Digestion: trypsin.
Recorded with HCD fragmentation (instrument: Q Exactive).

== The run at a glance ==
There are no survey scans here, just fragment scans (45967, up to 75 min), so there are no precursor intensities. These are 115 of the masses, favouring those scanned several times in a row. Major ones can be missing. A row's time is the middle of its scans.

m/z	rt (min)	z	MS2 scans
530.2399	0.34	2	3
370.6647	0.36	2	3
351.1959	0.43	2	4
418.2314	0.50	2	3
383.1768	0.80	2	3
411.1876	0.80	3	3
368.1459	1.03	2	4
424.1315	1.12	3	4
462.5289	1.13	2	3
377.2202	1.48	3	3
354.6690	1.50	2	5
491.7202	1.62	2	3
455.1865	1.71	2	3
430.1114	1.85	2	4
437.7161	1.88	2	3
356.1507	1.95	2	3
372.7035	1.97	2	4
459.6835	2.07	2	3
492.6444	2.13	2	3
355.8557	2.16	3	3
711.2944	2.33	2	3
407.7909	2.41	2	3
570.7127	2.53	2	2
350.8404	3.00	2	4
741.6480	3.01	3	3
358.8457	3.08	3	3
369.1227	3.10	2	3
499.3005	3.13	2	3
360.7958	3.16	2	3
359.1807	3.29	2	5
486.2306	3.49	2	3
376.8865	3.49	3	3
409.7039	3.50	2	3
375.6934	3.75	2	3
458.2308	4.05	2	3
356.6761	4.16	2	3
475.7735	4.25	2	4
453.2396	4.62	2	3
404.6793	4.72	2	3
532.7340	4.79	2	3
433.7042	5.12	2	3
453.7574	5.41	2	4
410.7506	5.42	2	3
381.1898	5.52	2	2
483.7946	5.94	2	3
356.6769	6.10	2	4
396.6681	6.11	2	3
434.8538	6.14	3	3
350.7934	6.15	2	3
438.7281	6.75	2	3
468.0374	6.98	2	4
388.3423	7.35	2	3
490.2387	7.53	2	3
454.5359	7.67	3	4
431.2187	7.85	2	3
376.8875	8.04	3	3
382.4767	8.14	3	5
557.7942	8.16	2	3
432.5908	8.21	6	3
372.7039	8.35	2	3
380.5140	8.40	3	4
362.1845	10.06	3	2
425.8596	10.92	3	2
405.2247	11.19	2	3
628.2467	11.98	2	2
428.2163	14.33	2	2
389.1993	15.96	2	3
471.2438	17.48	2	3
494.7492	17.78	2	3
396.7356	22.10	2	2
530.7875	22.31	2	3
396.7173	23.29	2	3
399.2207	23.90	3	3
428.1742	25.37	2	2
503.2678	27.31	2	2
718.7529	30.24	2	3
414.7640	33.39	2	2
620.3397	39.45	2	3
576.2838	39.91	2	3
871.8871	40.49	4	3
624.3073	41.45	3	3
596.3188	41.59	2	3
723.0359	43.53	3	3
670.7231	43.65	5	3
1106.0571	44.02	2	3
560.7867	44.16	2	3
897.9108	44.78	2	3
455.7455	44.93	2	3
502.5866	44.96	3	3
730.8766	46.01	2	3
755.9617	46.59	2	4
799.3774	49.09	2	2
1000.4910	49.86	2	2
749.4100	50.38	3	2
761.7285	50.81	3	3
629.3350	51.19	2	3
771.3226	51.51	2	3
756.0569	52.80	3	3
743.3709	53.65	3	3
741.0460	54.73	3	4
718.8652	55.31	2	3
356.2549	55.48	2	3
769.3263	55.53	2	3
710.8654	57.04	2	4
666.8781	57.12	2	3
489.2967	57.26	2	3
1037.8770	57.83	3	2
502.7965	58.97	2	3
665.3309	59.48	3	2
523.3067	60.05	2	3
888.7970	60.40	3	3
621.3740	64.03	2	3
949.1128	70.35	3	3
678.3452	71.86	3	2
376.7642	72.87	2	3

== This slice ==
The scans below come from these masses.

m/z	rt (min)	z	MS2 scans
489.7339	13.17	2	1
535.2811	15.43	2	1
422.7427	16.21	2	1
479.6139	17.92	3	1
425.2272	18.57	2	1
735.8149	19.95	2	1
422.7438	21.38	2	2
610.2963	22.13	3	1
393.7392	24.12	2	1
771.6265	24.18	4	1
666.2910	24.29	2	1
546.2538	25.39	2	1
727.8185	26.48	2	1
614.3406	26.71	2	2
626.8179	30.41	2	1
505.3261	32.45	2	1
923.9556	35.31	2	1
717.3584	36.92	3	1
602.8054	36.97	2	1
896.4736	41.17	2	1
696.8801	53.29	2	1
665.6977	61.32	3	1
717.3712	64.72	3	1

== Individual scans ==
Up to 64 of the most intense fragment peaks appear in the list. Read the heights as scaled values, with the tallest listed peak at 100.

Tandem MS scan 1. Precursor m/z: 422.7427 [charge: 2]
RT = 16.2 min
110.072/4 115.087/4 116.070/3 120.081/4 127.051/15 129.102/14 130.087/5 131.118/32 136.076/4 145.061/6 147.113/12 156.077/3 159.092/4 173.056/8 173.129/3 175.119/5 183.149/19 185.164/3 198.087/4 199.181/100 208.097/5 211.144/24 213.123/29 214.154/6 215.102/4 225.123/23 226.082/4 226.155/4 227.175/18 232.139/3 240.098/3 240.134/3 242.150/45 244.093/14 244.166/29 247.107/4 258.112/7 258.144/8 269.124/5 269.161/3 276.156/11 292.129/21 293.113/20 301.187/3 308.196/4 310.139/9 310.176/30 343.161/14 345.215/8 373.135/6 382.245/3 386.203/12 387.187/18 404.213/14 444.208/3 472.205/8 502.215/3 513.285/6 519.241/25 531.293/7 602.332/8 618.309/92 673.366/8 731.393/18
Interpretation: LIVDQEK
Estimated confidence: near certain
Alternatives: none close
Matched peaks: {"199.18": "a2", "618.31": "y5", "519.24": "y4", "227.18": "b2", "387.19": "y3-NH3", "731.39": "y6", "129.10": "y1-H2O", "404.21": "y3", "343.16": "internal VDQ", "386.20": "y3-H2O", "147.11": "y1", "276.16": "y2", "258.14": "y2-H2O", "472.21": "internal VDQE", "373.14": "internal DQE", "130.09": "y1-NH3", "502.22": "y4-NH3"}

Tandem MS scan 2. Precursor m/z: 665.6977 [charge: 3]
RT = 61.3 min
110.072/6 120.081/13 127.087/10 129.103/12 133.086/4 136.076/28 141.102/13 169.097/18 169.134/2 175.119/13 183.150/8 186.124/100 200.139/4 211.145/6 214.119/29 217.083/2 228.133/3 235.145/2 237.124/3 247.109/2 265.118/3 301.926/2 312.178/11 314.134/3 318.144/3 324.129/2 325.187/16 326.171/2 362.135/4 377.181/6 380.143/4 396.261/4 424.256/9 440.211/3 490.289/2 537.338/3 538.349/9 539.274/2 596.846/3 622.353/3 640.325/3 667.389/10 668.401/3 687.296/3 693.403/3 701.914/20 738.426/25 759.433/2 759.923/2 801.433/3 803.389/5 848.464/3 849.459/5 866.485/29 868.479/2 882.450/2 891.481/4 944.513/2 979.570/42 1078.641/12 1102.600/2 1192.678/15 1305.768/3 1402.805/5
Interpretation: NVYTDPLNVLQAELLHR
Estimated confidence: near certain
Alternatives: none close
Matched peaks: {"186.12": "a2", "979.57": "y8", "866.49": "y7", "214.12": "b2", "136.08": "immonium Y", "738.43": "y6", "701.91": "y12²⁺", "325.19": "internal PLN", "1192.68": "y10", "175.12": "y1", "1078.64": "y9", "312.18": "y2", "667.39": "y5", "424.26": "internal PLNV", "538.35": "y4", "183.15": "internal PL-CO", "211.15": "internal PL", "110.07": "immonium H", "377.18": "b3", "803.39": "b7", "849.46": "y7-NH3", "1402.81": "y12", "200.14": "internal LN-CO", "891.48": "y15²⁺", "380.14": "internal YTD", "362.14": "internal YTD-H2O", "265.12": "internal YT", "848.46": "y7-H2O", "314.13": "internal TDP", "440.21": "internal DPLN", "693.40": "y12-NH3²⁺", "1305.77": "y11", "228.13": "internal LN", "237.12": "internal YT-CO", "596.85": "y10²⁺", "537.34": "internal PLNVL", "801.43": "y14-NH3²⁺", "247.11": "internal YT-H2O", "326.17": "internal DPL", "490.29": "y8²⁺", "217.08": "internal TD", "759.43": "y13²⁺"}

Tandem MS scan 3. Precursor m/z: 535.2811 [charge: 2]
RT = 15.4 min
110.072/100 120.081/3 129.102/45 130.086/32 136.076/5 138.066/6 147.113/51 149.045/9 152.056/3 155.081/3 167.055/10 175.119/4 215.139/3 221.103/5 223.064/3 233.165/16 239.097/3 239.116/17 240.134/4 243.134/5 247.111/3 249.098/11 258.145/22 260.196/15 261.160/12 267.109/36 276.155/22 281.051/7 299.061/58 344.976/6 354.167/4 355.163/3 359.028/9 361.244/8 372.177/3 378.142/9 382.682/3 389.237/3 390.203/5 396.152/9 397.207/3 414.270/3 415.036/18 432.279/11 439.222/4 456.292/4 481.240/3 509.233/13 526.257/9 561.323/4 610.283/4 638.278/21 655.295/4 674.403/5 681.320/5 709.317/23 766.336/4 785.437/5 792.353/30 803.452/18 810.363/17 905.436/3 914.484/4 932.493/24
Interpretation: HEELEATIK
Estimated confidence: near certain
Alternatives: none close
Matched peaks: {"110.07": "immonium H", "147.11": "y1", "129.10": "y1-H2O", "267.11": "b2", "130.09": "y1-NH3", "792.35": "b7-H2O", "932.49": "y8", "709.32": "b6", "638.28": "b5", "803.45": "y7", "810.36": "b7", "239.12": "a2", "260.20": "y2", "509.23": "b4", "249.10": "b2-H2O", "432.28": "y4", "378.14": "b3-H2O", "396.15": "b3", "361.24": "y3", "785.44": "y7-H2O", "243.13": "internal EL", "674.40": "y6", "681.32": "a6", "354.17": "internal EEL-H2O", "914.48": "y8-H2O", "561.32": "y5", "610.28": "a5", "905.44": "b8-H2O", "481.24": "a4", "372.18": "internal EEL", "414.27": "y4-H2O", "215.14": "internal TI", "355.16": "b6²⁺"}

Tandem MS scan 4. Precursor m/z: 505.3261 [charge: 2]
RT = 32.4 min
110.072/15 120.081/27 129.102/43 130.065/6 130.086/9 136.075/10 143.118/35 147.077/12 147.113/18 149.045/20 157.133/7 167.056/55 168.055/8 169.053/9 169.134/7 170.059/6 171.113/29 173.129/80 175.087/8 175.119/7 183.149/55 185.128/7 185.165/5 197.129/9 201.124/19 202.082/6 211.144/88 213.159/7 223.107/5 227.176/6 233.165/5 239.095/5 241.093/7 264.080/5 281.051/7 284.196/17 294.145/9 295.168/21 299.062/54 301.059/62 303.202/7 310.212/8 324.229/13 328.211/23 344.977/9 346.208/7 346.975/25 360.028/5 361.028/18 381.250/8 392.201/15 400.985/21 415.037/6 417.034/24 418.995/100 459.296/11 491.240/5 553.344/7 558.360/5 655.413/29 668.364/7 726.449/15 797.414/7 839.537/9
Interpretation: AVIAPVLAQK
Estimated confidence: near certain
Alternatives: none close
Matched peaks: {"129.10": "y1-H2O", "143.12": "a2", "655.41": "y6", "171.11": "b2", "328.21": "y6²⁺", "147.11": "y1", "284.20": "b3", "726.45": "y7", "459.30": "y4", "130.09": "y1-NH3", "839.54": "y8", "346.21": "y3", "558.36": "y5"}

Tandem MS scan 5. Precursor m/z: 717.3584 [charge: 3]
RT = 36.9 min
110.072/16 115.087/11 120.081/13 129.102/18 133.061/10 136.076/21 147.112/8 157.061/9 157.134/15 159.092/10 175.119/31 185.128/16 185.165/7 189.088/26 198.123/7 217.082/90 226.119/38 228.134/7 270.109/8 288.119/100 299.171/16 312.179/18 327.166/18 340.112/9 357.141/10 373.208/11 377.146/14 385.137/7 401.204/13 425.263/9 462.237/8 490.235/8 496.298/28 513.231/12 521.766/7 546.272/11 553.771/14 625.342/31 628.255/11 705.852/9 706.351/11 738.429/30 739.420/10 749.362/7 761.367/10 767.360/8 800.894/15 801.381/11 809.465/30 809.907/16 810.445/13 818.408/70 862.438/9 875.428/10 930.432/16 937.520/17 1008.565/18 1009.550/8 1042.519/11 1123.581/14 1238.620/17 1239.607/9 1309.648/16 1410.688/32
Interpretation: SEALNPQTADDAQALEALHR
Estimated confidence: near certain
Alternatives: none close
Matched peaks: {"288.12": "b3", "217.08": "b2", "818.41": "y15²⁺", "226.12": "internal PQ", "1410.69": "y13", "175.12": "y1", "625.34": "y5", "738.43": "y6", "809.47": "y7", "496.30": "y4", "189.09": "a2", "327.17": "internal PQT", "312.18": "y2", "1008.57": "y9", "937.52": "y8", "1238.62": "y11", "110.07": "immonium H", "299.17": "internal ALN", "185.13": "internal AL", "1309.65": "y12", "157.13": "internal AL-CO", "1123.58": "y10", "401.20": "b4", "513.23": "internal PQTAD", "706.35": "y13²⁺ 13C", "628.26": "internal PQTADD", "373.21": "a4", "875.43": "y16²⁺", "761.37": "y14-NH3²⁺", "425.26": "y3", "705.85": "y13²⁺", "270.11": "b3-H2O", "198.12": "internal PQ-CO", "228.13": "internal LN"}

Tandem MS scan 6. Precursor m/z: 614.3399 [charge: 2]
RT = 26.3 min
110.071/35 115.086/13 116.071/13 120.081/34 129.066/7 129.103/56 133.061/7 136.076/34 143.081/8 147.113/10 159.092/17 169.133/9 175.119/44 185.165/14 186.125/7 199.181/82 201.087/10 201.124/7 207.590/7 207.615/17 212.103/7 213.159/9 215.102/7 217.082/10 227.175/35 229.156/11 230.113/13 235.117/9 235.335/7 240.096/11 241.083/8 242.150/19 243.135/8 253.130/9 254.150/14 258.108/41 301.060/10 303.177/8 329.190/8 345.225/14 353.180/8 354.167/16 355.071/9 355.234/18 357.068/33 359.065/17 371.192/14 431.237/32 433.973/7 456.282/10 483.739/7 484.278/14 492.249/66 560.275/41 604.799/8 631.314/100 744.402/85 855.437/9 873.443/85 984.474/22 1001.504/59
Interpretation: LLQEIAEQQR
Estimated confidence: near certain
Alternatives: none close
Matched peaks: {"631.31": "y5", "873.44": "y7", "744.40": "y6", "199.18": "a2", "492.25": "y8-H2O²⁺", "1001.50": "y8", "175.12": "y1", "560.28": "y4", "258.11": "internal QE", "227.18": "b2", "431.24": "y3", "984.47": "y8-NH3", "242.15": "internal LQ", "355.23": "b3", "484.28": "b4", "371.19": "internal LQE", "230.11": "internal QE-CO", "240.10": "internal QE-H2O", "456.28": "a4", "201.09": "internal AE", "855.44": "y7-H2O", "353.18": "internal LQE-H2O", "303.18": "y2", "243.14": "internal EI"}

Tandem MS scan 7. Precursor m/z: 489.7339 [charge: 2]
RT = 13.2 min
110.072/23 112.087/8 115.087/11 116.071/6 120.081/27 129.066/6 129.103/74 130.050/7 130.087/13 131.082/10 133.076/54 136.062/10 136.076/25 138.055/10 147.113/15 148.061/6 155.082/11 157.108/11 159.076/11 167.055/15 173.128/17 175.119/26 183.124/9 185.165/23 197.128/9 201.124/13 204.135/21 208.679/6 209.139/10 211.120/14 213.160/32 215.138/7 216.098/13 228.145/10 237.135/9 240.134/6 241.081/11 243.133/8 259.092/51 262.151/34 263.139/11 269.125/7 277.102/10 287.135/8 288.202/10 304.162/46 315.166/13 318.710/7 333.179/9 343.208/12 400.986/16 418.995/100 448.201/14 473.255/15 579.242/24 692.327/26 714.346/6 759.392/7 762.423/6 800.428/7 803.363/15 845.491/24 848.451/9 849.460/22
Interpretation: ASQLMDEGK
Estimated confidence: near certain
Alternatives: none close
Matched peaks: {"129.10": "y1-H2O", "692.33": "y6", "579.24": "y5", "204.14": "y2", "147.11": "y1", "803.36": "y7-NH3", "448.20": "y4", "130.09": "y1-NH3", "315.17": "y3-H2O", "159.08": "b2", "131.08": "a2", "333.18": "y3", "287.14": "b3", "269.13": "b3-H2O"}

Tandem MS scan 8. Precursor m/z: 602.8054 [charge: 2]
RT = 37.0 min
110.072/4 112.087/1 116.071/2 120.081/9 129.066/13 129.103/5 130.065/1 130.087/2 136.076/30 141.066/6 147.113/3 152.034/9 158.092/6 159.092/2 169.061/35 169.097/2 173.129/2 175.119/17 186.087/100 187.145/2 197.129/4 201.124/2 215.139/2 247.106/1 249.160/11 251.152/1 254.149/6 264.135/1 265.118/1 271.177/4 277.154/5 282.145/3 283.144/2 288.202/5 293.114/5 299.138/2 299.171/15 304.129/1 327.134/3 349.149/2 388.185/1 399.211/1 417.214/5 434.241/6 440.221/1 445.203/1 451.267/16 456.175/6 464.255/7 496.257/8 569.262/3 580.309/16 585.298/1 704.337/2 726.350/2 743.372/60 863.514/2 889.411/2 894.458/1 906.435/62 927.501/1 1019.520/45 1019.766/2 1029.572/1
Interpretation: GQLYYEYLR
Estimated confidence: near certain
Alternatives: none close
Matched peaks: {"186.09": "b2", "906.44": "y6", "743.37": "y5", "1019.52": "y7", "169.06": "b2-NH3", "136.08": "immonium Y", "175.12": "y1", "451.27": "y3", "580.31": "y4", "299.17": "b3", "249.16": "internal LY-CO", "158.09": "a2", "456.18": "internal YYE", "434.24": "y3-NH3", "277.15": "internal LY", "288.20": "y2", "293.11": "internal YE", "271.18": "a3", "282.15": "b3-NH3", "327.13": "internal YY", "569.26": "internal LYYE", "889.41": "y6-NH3", "299.14": "internal YY-CO", "726.35": "y5-NH3", "265.12": "internal YE-CO", "440.22": "internal LYY", "112.09": "immonium R-NH3"}

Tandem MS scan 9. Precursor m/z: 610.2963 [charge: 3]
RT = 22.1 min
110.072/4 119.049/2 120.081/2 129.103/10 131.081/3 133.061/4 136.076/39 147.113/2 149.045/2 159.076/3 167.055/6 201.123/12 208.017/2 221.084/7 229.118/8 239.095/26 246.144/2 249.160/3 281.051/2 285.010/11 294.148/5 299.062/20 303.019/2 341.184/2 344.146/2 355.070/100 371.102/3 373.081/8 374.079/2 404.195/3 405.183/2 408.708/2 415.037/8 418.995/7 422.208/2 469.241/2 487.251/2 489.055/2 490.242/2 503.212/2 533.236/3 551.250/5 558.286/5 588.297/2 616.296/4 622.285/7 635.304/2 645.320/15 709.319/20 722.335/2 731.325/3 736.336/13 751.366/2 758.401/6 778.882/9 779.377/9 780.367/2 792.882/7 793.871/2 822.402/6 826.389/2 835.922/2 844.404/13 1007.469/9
Interpretation: VEGSKDDLYLSAEQM[Oxidation]K
Estimated confidence: near certain
Alternatives: none close
Matched peaks: {"136.08": "immonium Y", "709.32": "y6", "645.32": "y6-CH4SO", "844.40": "b8", "201.12": "a2", "129.10": "y1-H2O", "1007.47": "b9", "229.12": "b2", "622.29": "y5", "822.40": "y7", "758.40": "y7-CH4SO", "551.25": "y4", "294.15": "y2", "558.29": "y5-CH4SO", "616.30": "b6", "404.20": "y3-H2O", "731.33": "b7", "533.24": "y4-H2O", "487.25": "y4-CH4SO", "344.15": "internal DDL", "826.39": "b8-H2O", "405.18": "y3-NH3", "147.11": "y1", "422.21": "y3", "588.30": "a6"}

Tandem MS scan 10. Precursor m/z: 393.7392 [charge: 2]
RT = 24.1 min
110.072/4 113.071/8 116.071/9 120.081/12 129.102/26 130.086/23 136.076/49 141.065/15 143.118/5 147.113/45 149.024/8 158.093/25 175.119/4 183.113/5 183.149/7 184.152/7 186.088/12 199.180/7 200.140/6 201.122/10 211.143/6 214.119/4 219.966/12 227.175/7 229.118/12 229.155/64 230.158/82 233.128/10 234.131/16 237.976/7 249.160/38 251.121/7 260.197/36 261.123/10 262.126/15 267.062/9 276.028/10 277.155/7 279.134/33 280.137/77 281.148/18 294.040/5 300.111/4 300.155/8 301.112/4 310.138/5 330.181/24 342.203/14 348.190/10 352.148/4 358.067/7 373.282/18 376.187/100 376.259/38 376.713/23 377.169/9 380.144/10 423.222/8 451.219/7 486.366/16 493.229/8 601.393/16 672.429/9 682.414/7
Interpretation: NADIILK
Estimated confidence: near certain
Alternatives: none close
Matched peaks: {"147.11": "y1", "260.20": "y2", "129.10": "y1-H2O", "158.09": "a2", "130.09": "y1-NH3", "373.28": "y3", "601.39": "y5", "486.37": "y4", "186.09": "b2", "672.43": "y6", "301.11": "b3"}

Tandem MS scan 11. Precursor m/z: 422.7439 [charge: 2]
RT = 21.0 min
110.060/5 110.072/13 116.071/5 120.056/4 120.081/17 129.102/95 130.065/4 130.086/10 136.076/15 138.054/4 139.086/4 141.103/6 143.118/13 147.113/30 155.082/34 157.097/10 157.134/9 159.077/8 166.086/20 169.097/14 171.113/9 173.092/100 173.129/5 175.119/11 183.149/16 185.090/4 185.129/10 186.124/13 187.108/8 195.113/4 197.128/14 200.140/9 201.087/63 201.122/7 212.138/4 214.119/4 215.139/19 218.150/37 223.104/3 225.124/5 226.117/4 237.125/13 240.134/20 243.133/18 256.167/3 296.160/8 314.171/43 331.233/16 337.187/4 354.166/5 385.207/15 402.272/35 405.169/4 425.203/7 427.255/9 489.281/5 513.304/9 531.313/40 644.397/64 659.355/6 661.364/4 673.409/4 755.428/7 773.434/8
Interpretation: AEIEALAK
Estimated confidence: near certain
Alternatives: none close
Matched peaks: {"173.09": "a2", "129.10": "y1-H2O", "644.40": "y6", "201.09": "b2", "314.17": "b3", "531.31": "y5", "218.15": "y2", "402.27": "y4", "147.11": "y1", "215.14": "internal EI-CO", "243.13": "internal EI", "331.23": "y3", "385.21": "internal EALA", "185.13": "internal AL", "130.09": "y1-NH3", "200.14": "y2-H2O", "513.30": "y5-H2O", "427.26": "internal IEAL", "157.13": "internal AL-CO", "773.43": "y7", "296.16": "b3-H2O", "755.43": "y7-H2O", "425.20": "b4-H2O", "201.12": "y2-NH3", "225.12": "internal EI-H2O", "256.17": "internal ALA"}

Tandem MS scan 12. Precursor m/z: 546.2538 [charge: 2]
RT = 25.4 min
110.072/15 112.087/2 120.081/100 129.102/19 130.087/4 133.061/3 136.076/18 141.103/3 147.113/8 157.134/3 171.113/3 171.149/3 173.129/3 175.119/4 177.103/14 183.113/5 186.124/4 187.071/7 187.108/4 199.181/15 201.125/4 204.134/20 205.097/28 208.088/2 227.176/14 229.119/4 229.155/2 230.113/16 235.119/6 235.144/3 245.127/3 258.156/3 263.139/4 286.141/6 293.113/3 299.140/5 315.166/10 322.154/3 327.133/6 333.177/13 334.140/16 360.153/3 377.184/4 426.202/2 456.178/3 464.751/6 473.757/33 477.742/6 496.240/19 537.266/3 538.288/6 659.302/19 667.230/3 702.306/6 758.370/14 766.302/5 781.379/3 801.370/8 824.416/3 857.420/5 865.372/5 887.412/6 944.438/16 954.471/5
Interpretation: FGEVYYEGK
Estimated confidence: near certain
Alternatives: none close
Matched peaks: {"120.08": "immonium F", "205.10": "b2", "204.13": "y2", "659.30": "y5", "129.10": "y1-H2O", "496.24": "y4", "136.08": "immonium Y", "334.14": "b3", "944.44": "y8", "177.10": "a2", "758.37": "y6", "333.18": "y3", "315.17": "y3-H2O", "147.11": "y1", "187.07": "internal GE", "286.14": "internal GEV", "327.13": "internal YY", "887.41": "y7", "299.14": "internal YY-CO", "130.09": "y1-NH3", "187.11": "y2-NH3", "201.13": "internal EV-CO", "229.12": "internal EV", "263.14": "internal VY", "186.12": "y2-H2O", "456.18": "internal YYE", "293.11": "internal YE", "235.14": "internal VY-CO", "426.20": "internal VYY"}

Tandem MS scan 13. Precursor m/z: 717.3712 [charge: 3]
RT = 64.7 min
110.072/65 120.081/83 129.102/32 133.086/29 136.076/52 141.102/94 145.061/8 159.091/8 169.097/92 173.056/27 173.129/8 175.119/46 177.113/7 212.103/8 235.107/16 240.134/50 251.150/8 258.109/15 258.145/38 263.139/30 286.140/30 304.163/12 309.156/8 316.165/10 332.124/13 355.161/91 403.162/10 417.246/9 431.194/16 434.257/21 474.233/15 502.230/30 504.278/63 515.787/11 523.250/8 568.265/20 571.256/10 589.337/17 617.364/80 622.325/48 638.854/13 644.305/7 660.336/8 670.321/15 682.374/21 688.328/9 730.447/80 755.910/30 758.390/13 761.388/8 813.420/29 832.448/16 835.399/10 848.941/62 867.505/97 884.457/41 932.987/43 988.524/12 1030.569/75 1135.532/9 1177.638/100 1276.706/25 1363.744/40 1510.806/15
Interpretation: DGLPAADFSVFYHLISIER
Estimated confidence: near certain
Alternatives: none close
Matched peaks: {"1177.64": "y9", "867.51": "y7", "141.10": "internal PA-CO", "169.10": "internal PA", "355.16": "internal PAAD", "120.08": "immonium F", "617.36": "y5", "730.45": "y6", "1030.57": "y8", "110.07": "immonium H", "504.28": "y4", "848.94": "y14²⁺", "136.08": "immonium Y", "240.13": "internal PAA", "622.33": "y16³⁺", "175.12": "y1", "932.99": "y16²⁺", "884.46": "y15²⁺", "1363.74": "y11", "258.15": "a3", "286.14": "b3", "502.23": "internal PAADF", "755.91": "y12²⁺", "813.42": "y13²⁺", "173.06": "b2", "1276.71": "y10", "434.26": "y7²⁺", "682.37": "y11²⁺", "235.11": "internal FS", "258.11": "internal AAD", "1510.81": "y12", "638.85": "y10²⁺", "304.16": "y2", "515.79": "y8²⁺", "417.25": "y3", "145.06": "a2", "251.15": "internal HL"}

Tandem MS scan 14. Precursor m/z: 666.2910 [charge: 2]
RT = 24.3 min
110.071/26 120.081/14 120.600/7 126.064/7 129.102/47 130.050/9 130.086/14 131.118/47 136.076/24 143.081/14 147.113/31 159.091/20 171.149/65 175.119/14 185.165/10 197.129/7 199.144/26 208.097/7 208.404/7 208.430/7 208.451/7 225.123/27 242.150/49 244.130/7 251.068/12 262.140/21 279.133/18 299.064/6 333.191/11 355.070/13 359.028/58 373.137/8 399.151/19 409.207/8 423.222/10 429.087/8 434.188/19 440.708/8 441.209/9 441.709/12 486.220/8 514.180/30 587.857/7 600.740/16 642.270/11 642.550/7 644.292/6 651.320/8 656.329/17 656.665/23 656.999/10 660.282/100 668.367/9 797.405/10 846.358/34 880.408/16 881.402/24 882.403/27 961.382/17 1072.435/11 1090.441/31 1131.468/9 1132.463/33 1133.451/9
Interpretation: LQEDWPEGDDK
Estimated confidence: near certain
Alternatives: none close
Matched peaks: {"660.28": "y6", "242.15": "b2", "129.10": "y1-H2O", "846.36": "y7", "147.11": "y1", "1090.44": "y9", "514.18": "internal PEGDD", "225.12": "b2-NH3", "262.14": "y2", "159.09": "immonium W", "434.19": "y4", "399.15": "internal PEGD", "961.38": "y8", "600.74": "y10-H2O²⁺", "130.09": "y1-NH3", "1072.44": "y9-H2O", "642.27": "y6-H2O", "373.14": "internal QED", "486.22": "b4", "244.13": "y2-H2O"}

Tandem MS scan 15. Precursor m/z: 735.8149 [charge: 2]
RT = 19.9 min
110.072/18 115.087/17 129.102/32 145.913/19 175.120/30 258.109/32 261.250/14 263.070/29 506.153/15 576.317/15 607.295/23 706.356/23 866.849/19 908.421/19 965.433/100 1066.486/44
Interpretation: AADM[Oxidation]TGSDVEAMTR
Estimated confidence: near certain
Alternatives: none close
Matched peaks: {"965.43": "y9", "1066.49": "y10", "258.11": "b3", "175.12": "y1", "263.07": "internal DM[Oxidation]", "607.30": "y5", "706.36": "y6", "908.42": "y8", "115.09": "a2"}

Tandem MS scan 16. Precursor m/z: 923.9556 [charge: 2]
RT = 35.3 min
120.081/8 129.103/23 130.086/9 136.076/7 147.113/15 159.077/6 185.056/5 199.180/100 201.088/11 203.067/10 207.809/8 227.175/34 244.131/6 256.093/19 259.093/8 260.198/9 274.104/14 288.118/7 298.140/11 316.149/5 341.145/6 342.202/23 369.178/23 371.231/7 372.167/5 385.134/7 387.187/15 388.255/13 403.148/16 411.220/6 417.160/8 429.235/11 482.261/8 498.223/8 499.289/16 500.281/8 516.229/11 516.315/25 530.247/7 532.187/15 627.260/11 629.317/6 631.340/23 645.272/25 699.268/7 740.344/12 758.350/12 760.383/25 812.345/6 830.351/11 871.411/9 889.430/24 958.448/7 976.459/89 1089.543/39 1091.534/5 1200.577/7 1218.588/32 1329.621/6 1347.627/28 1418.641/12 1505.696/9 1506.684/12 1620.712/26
Interpretation: IIDSAEELSEEDQQLK
Estimated confidence: near certain
Alternatives: none close
Matched peaks: {"199.18": "a2", "976.46": "y8", "1089.54": "y9", "227.18": "b2", "1218.59": "y10", "1347.63": "y11", "1620.71": "y14", "516.32": "y4", "760.38": "y6", "889.43": "y7", "342.20": "b3", "631.34": "y5", "129.10": "y1-H2O", "256.09": "internal DSA-H2O", "499.29": "y4-NH3", "403.15": "internal DSAE", "147.11": "y1", "387.19": "internal IDSA", "274.10": "internal DSA", "388.26": "y3", "740.34": "b7-H2O", "758.35": "b7", "429.24": "b4", "298.14": "internal IDS-H2O", "201.09": "internal AE", "203.07": "internal DS", "260.20": "y2", "1505.70": "y13", "130.09": "y1-NH3", "871.41": "y7-H2O", "259.09": "internal EE", "417.16": "internal SAEE", "482.26": "b5-H2O", "288.12": "internal SAE", "958.45": "y8-H2O", "371.23": "y3-NH3", "1200.58": "y10-H2O", "629.32": "b6", "411.22": "b4-H2O", "1329.62": "y11-H2O", "159.08": "internal SA", "316.15": "internal IDS", "185.06": "internal DS-H2O"}

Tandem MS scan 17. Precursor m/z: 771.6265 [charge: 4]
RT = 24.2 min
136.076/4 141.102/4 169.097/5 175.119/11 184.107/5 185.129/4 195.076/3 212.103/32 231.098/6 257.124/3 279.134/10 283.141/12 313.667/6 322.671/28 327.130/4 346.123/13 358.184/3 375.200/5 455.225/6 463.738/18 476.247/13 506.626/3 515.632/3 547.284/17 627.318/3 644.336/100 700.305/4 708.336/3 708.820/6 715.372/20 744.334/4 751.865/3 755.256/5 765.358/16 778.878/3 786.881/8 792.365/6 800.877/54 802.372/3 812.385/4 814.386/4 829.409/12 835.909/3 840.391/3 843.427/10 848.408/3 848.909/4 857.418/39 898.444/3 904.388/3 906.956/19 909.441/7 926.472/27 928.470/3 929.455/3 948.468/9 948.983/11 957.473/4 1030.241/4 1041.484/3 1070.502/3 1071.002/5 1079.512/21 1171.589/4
Interpretation: LAQQQQLSHHDENALVTEDPNAPATAER
Estimated confidence: near certain
Alternatives: none close
Matched peaks: {"644.34": "y6", "800.88": "b14²⁺", "857.42": "b15²⁺", "212.10": "internal PN", "322.67": "y6²⁺", "926.47": "y9", "1079.51": "b19²⁺", "715.37": "y7", "906.96": "b16²⁺", "463.74": "y9²⁺", "547.28": "y5", "765.36": "b13²⁺", "476.25": "y4", "346.12": "internal TED", "829.41": "y8", "283.14": "internal PNA", "175.12": "y1", "948.47": "b17-H2O²⁺", "909.44": "y9-NH3", "231.10": "internal TE", "792.37": "b14-NH3²⁺", "455.23": "y9-NH3²⁺", "313.67": "y6-H2O²⁺", "184.11": "internal PN-CO", "169.10": "internal AP", "375.20": "y3", "1071.00": "b19-NH3²⁺", "848.91": "b15-NH3²⁺", "185.13": "b2", "141.10": "internal AP-CO", "812.39": "y8-NH3", "1171.59": "b10", "327.13": "internal DPN", "957.47": "b17²⁺", "898.44": "b16-NH3²⁺", "708.34": "b12²⁺", "627.32": "y6-NH3", "1041.48": "y10", "257.12": "internal QQ", "848.41": "b15-H2O²⁺", "1070.50": "b19-H2O²⁺"}

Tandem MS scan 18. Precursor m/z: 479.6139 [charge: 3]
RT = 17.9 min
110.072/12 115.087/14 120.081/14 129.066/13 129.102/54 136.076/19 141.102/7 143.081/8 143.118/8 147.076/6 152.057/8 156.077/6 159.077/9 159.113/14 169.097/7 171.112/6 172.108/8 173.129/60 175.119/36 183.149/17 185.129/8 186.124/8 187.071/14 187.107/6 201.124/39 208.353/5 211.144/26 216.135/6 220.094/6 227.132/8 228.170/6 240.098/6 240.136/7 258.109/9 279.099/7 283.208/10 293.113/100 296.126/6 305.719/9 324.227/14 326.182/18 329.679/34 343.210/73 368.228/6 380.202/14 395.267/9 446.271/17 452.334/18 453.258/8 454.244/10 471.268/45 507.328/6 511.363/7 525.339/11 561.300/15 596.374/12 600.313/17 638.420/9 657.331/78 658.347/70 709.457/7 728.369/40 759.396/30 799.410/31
Interpretation: VSKPLIAAGEQPAR
Estimated confidence: near certain
Alternatives: none close
Matched peaks: {"657.33": "y6", "343.21": "y3", "471.27": "y4", "728.37": "y7", "175.12": "y1", "799.41": "y8", "326.18": "y3-NH3", "600.31": "y5", "324.23": "internal PLI", "159.11": "a2", "525.34": "b5", "454.24": "y4-NH3", "258.11": "internal AGE", "395.27": "internal PLIA", "638.42": "b6", "453.26": "y4-H2O", "172.11": "y3²⁺", "709.46": "b7", "169.10": "b2-H2O", "240.10": "internal AGE-H2O", "507.33": "b5-H2O", "187.11": "b2"}

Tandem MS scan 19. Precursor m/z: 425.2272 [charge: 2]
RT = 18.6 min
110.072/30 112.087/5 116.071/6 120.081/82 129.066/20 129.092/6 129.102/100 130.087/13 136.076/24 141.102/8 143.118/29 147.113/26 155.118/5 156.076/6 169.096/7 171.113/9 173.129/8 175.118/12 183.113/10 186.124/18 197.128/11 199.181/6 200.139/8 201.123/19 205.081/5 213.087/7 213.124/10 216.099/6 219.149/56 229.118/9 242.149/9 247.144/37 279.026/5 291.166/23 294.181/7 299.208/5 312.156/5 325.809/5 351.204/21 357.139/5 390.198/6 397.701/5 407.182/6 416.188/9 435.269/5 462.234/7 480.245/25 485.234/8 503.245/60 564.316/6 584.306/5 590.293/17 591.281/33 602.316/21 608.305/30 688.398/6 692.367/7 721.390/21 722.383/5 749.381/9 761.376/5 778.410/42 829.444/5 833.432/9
Interpretation: AGLQEGFK
Estimated confidence: near certain
Alternatives: none close
Matched peaks: {"129.10": "y1-H2O", "120.08": "immonium F", "778.41": "y7", "591.28": "y5-NH3", "608.31": "y5", "147.11": "y1", "480.25": "y4", "351.20": "y3", "721.39": "y6", "129.07": "b2", "590.29": "y5-H2O", "130.09": "y1-NH3", "242.15": "b3", "462.23": "y4-H2O", "294.18": "y2"}

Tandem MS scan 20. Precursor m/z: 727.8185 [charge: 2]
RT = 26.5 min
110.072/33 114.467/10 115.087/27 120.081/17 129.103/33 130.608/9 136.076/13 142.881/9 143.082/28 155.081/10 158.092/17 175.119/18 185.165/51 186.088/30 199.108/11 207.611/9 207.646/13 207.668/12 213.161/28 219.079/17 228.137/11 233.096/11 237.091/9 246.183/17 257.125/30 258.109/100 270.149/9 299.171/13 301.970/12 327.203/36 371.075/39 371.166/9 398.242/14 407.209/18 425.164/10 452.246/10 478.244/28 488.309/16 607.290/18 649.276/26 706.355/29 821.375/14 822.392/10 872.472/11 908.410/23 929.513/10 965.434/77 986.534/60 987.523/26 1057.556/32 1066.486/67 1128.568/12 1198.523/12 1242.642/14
Against scan 15, the neutral mass is about 15.99 Da lighter. Shared peaks include scan 15's b3, y1, y5, y6, y8, y9 and y10.
Interpretation: AADMTGSDVEAMTR
Estimated confidence: near certain
Alternatives: none close
Matched peaks: {"258.11": "b3", "965.43": "y9", "1066.49": "y10", "706.36": "y6", "143.08": "b2", "478.24": "y4", "115.09": "a2", "908.41": "y8", "175.12": "y1", "407.21": "y3", "607.29": "y5", "158.09": "y1-NH3", "821.38": "y7"}

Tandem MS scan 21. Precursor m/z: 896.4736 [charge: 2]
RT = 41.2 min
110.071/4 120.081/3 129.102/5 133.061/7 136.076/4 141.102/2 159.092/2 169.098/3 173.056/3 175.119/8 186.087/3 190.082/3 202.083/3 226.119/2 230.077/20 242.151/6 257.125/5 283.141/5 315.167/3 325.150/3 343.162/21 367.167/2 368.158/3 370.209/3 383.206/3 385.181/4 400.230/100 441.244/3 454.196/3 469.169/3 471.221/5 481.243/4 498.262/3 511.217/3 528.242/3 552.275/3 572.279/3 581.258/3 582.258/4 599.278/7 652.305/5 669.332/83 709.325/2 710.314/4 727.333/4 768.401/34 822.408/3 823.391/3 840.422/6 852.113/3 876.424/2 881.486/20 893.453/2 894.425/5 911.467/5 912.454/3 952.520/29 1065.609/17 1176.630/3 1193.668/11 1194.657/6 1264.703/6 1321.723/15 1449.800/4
Interpretation: NDLQGAQLAIVPGDPQR
Estimated confidence: near certain
Alternatives: none close
Matched peaks: {"400.23": "y3", "669.33": "y6", "768.40": "y7", "952.52": "y9", "343.16": "b3", "881.49": "y8", "230.08": "b2", "1065.61": "y10", "1321.72": "y13", "1193.67": "y11", "175.12": "y1", "599.28": "b6", "840.42": "b8", "1264.70": "y12", "242.15": "internal LQ", "471.22": "b4", "911.47": "b9", "652.31": "y6-NH3", "894.43": "b9-NH3", "257.13": "internal QGA", "582.26": "b6-NH3", "710.31": "b7-NH3", "385.18": "internal QGAQ", "727.33": "b7", "370.21": "internal LQGA", "1176.63": "y11-NH3", "186.09": "internal QG", "383.21": "y3-NH3", "823.39": "b8-NH3", "441.24": "y8²⁺", "315.17": "a3", "173.06": "internal GD", "572.28": "y5", "528.24": "b5", "822.41": "b8-H2O", "202.08": "a2", "325.15": "b3-H2O", "511.22": "b5-NH3", "454.20": "b4-NH3", "709.33": "b7-H2O", "893.45": "b9-H2O", "226.12": "internal PQ"}

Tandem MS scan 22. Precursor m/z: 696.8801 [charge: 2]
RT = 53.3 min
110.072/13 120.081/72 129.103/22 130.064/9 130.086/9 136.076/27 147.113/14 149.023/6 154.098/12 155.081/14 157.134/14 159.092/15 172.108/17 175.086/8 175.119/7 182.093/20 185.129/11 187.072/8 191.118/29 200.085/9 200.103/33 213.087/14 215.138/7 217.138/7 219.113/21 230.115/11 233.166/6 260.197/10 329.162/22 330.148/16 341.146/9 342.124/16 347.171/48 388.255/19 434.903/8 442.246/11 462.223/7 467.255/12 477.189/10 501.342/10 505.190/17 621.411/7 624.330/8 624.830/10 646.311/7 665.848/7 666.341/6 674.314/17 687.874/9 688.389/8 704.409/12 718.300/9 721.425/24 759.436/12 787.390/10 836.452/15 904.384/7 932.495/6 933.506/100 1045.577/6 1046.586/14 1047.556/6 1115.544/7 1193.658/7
Interpretation: QAFLPDGYLGALK
Estimated confidence: near certain
Alternatives: none close
Matched peaks: {"933.51": "y9", "120.08": "immonium F", "347.17": "b3", "200.10": "b2", "191.12": "internal AF-CO", "136.08": "immonium Y", "721.43": "y7", "329.16": "b3-H2O", "129.10": "y1-H2O", "219.11": "internal AF", "182.09": "b2-H2O", "388.26": "y4", "172.11": "a2", "330.15": "b3-NH3", "836.45": "y8", "1046.59": "y10", "157.13": "internal AL-CO", "213.09": "internal PD", "147.11": "y1", "467.26": "y9²⁺", "185.13": "internal AL", "442.25": "b4-H2O", "624.83": "y12-NH3²⁺ 13C", "260.20": "y2", "501.34": "y5", "687.87": "precursor-H2O²⁺", "130.09": "y1-NH3", "624.33": "y12-NH3²⁺", "1193.66": "y11", "1115.54": "b11-H2O"}

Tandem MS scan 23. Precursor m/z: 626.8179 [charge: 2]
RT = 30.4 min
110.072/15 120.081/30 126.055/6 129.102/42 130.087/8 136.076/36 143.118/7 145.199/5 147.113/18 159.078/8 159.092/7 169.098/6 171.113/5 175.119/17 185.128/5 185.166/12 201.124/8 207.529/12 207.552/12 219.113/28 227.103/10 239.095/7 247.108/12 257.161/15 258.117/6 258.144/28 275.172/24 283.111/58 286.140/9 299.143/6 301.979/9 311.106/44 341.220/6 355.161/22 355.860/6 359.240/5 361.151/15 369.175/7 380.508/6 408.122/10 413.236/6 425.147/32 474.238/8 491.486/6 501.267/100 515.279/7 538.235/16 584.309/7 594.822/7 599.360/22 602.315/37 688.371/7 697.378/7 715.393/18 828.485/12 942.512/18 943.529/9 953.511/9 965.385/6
Interpretation: M[Oxidation]YNLLTPEQK
Estimated confidence: near certain
Alternatives: none close
Matched peaks: {"501.27": "y4", "283.11": "a2", "311.11": "b2", "129.10": "y1-H2O", "602.32": "y5", "136.08": "immonium Y", "425.15": "b3", "258.14": "y2-NH3", "275.17": "y2", "355.16": "internal PEQ", "715.39": "y6", "147.11": "y1", "538.24": "b4", "257.16": "y2-H2O", "361.15": "b3-CH4SO", "247.11": "b2-CH4SO", "828.49": "y7", "227.10": "internal PE", "408.12": "b3-NH3", "474.24": "b4-CH4SO", "130.09": "y1-NH3", "688.37": "b6-CH4SO", "594.82": "precursor-CH4SO²⁺", "584.31": "y5-H2O", "341.22": "internal NLL"}

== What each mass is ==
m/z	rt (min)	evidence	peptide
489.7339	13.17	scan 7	ASQLMDEGK
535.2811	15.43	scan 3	HEELEATIK
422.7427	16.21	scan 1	LIVDQEK
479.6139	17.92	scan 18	VSKPLIAAGEQPAR
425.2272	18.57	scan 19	AGLQEGFK
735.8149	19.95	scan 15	AADM[Oxidation]TGSDVEAMTR
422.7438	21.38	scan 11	AEIEALAK
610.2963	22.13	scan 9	VEGSKDDLYLSAEQM[Oxidation]K
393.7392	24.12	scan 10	NADIILK
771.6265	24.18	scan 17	LAQQQQLSHHDENALVTEDPNAPATAER
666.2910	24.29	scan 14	LQEDWPEGDDK
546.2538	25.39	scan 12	FGEVYYEGK
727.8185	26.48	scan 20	AADMTGSDVEAMTR
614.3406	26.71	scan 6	LLQEIAEQQR
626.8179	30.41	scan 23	M[Oxidation]YNLLTPEQK
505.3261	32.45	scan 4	AVIAPVLAQK
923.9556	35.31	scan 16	IIDSAEELSEEDQQLK
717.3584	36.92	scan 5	SEALNPQTADDAQALEALHR
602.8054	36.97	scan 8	GQLYYEYLR
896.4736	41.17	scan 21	NDLQGAQLAIVPGDPQR
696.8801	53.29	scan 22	QAFLPDGYLGALK
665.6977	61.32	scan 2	NVYTDPLNVLQAELLHR
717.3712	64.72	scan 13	DGLPAADFSVFYHLISIER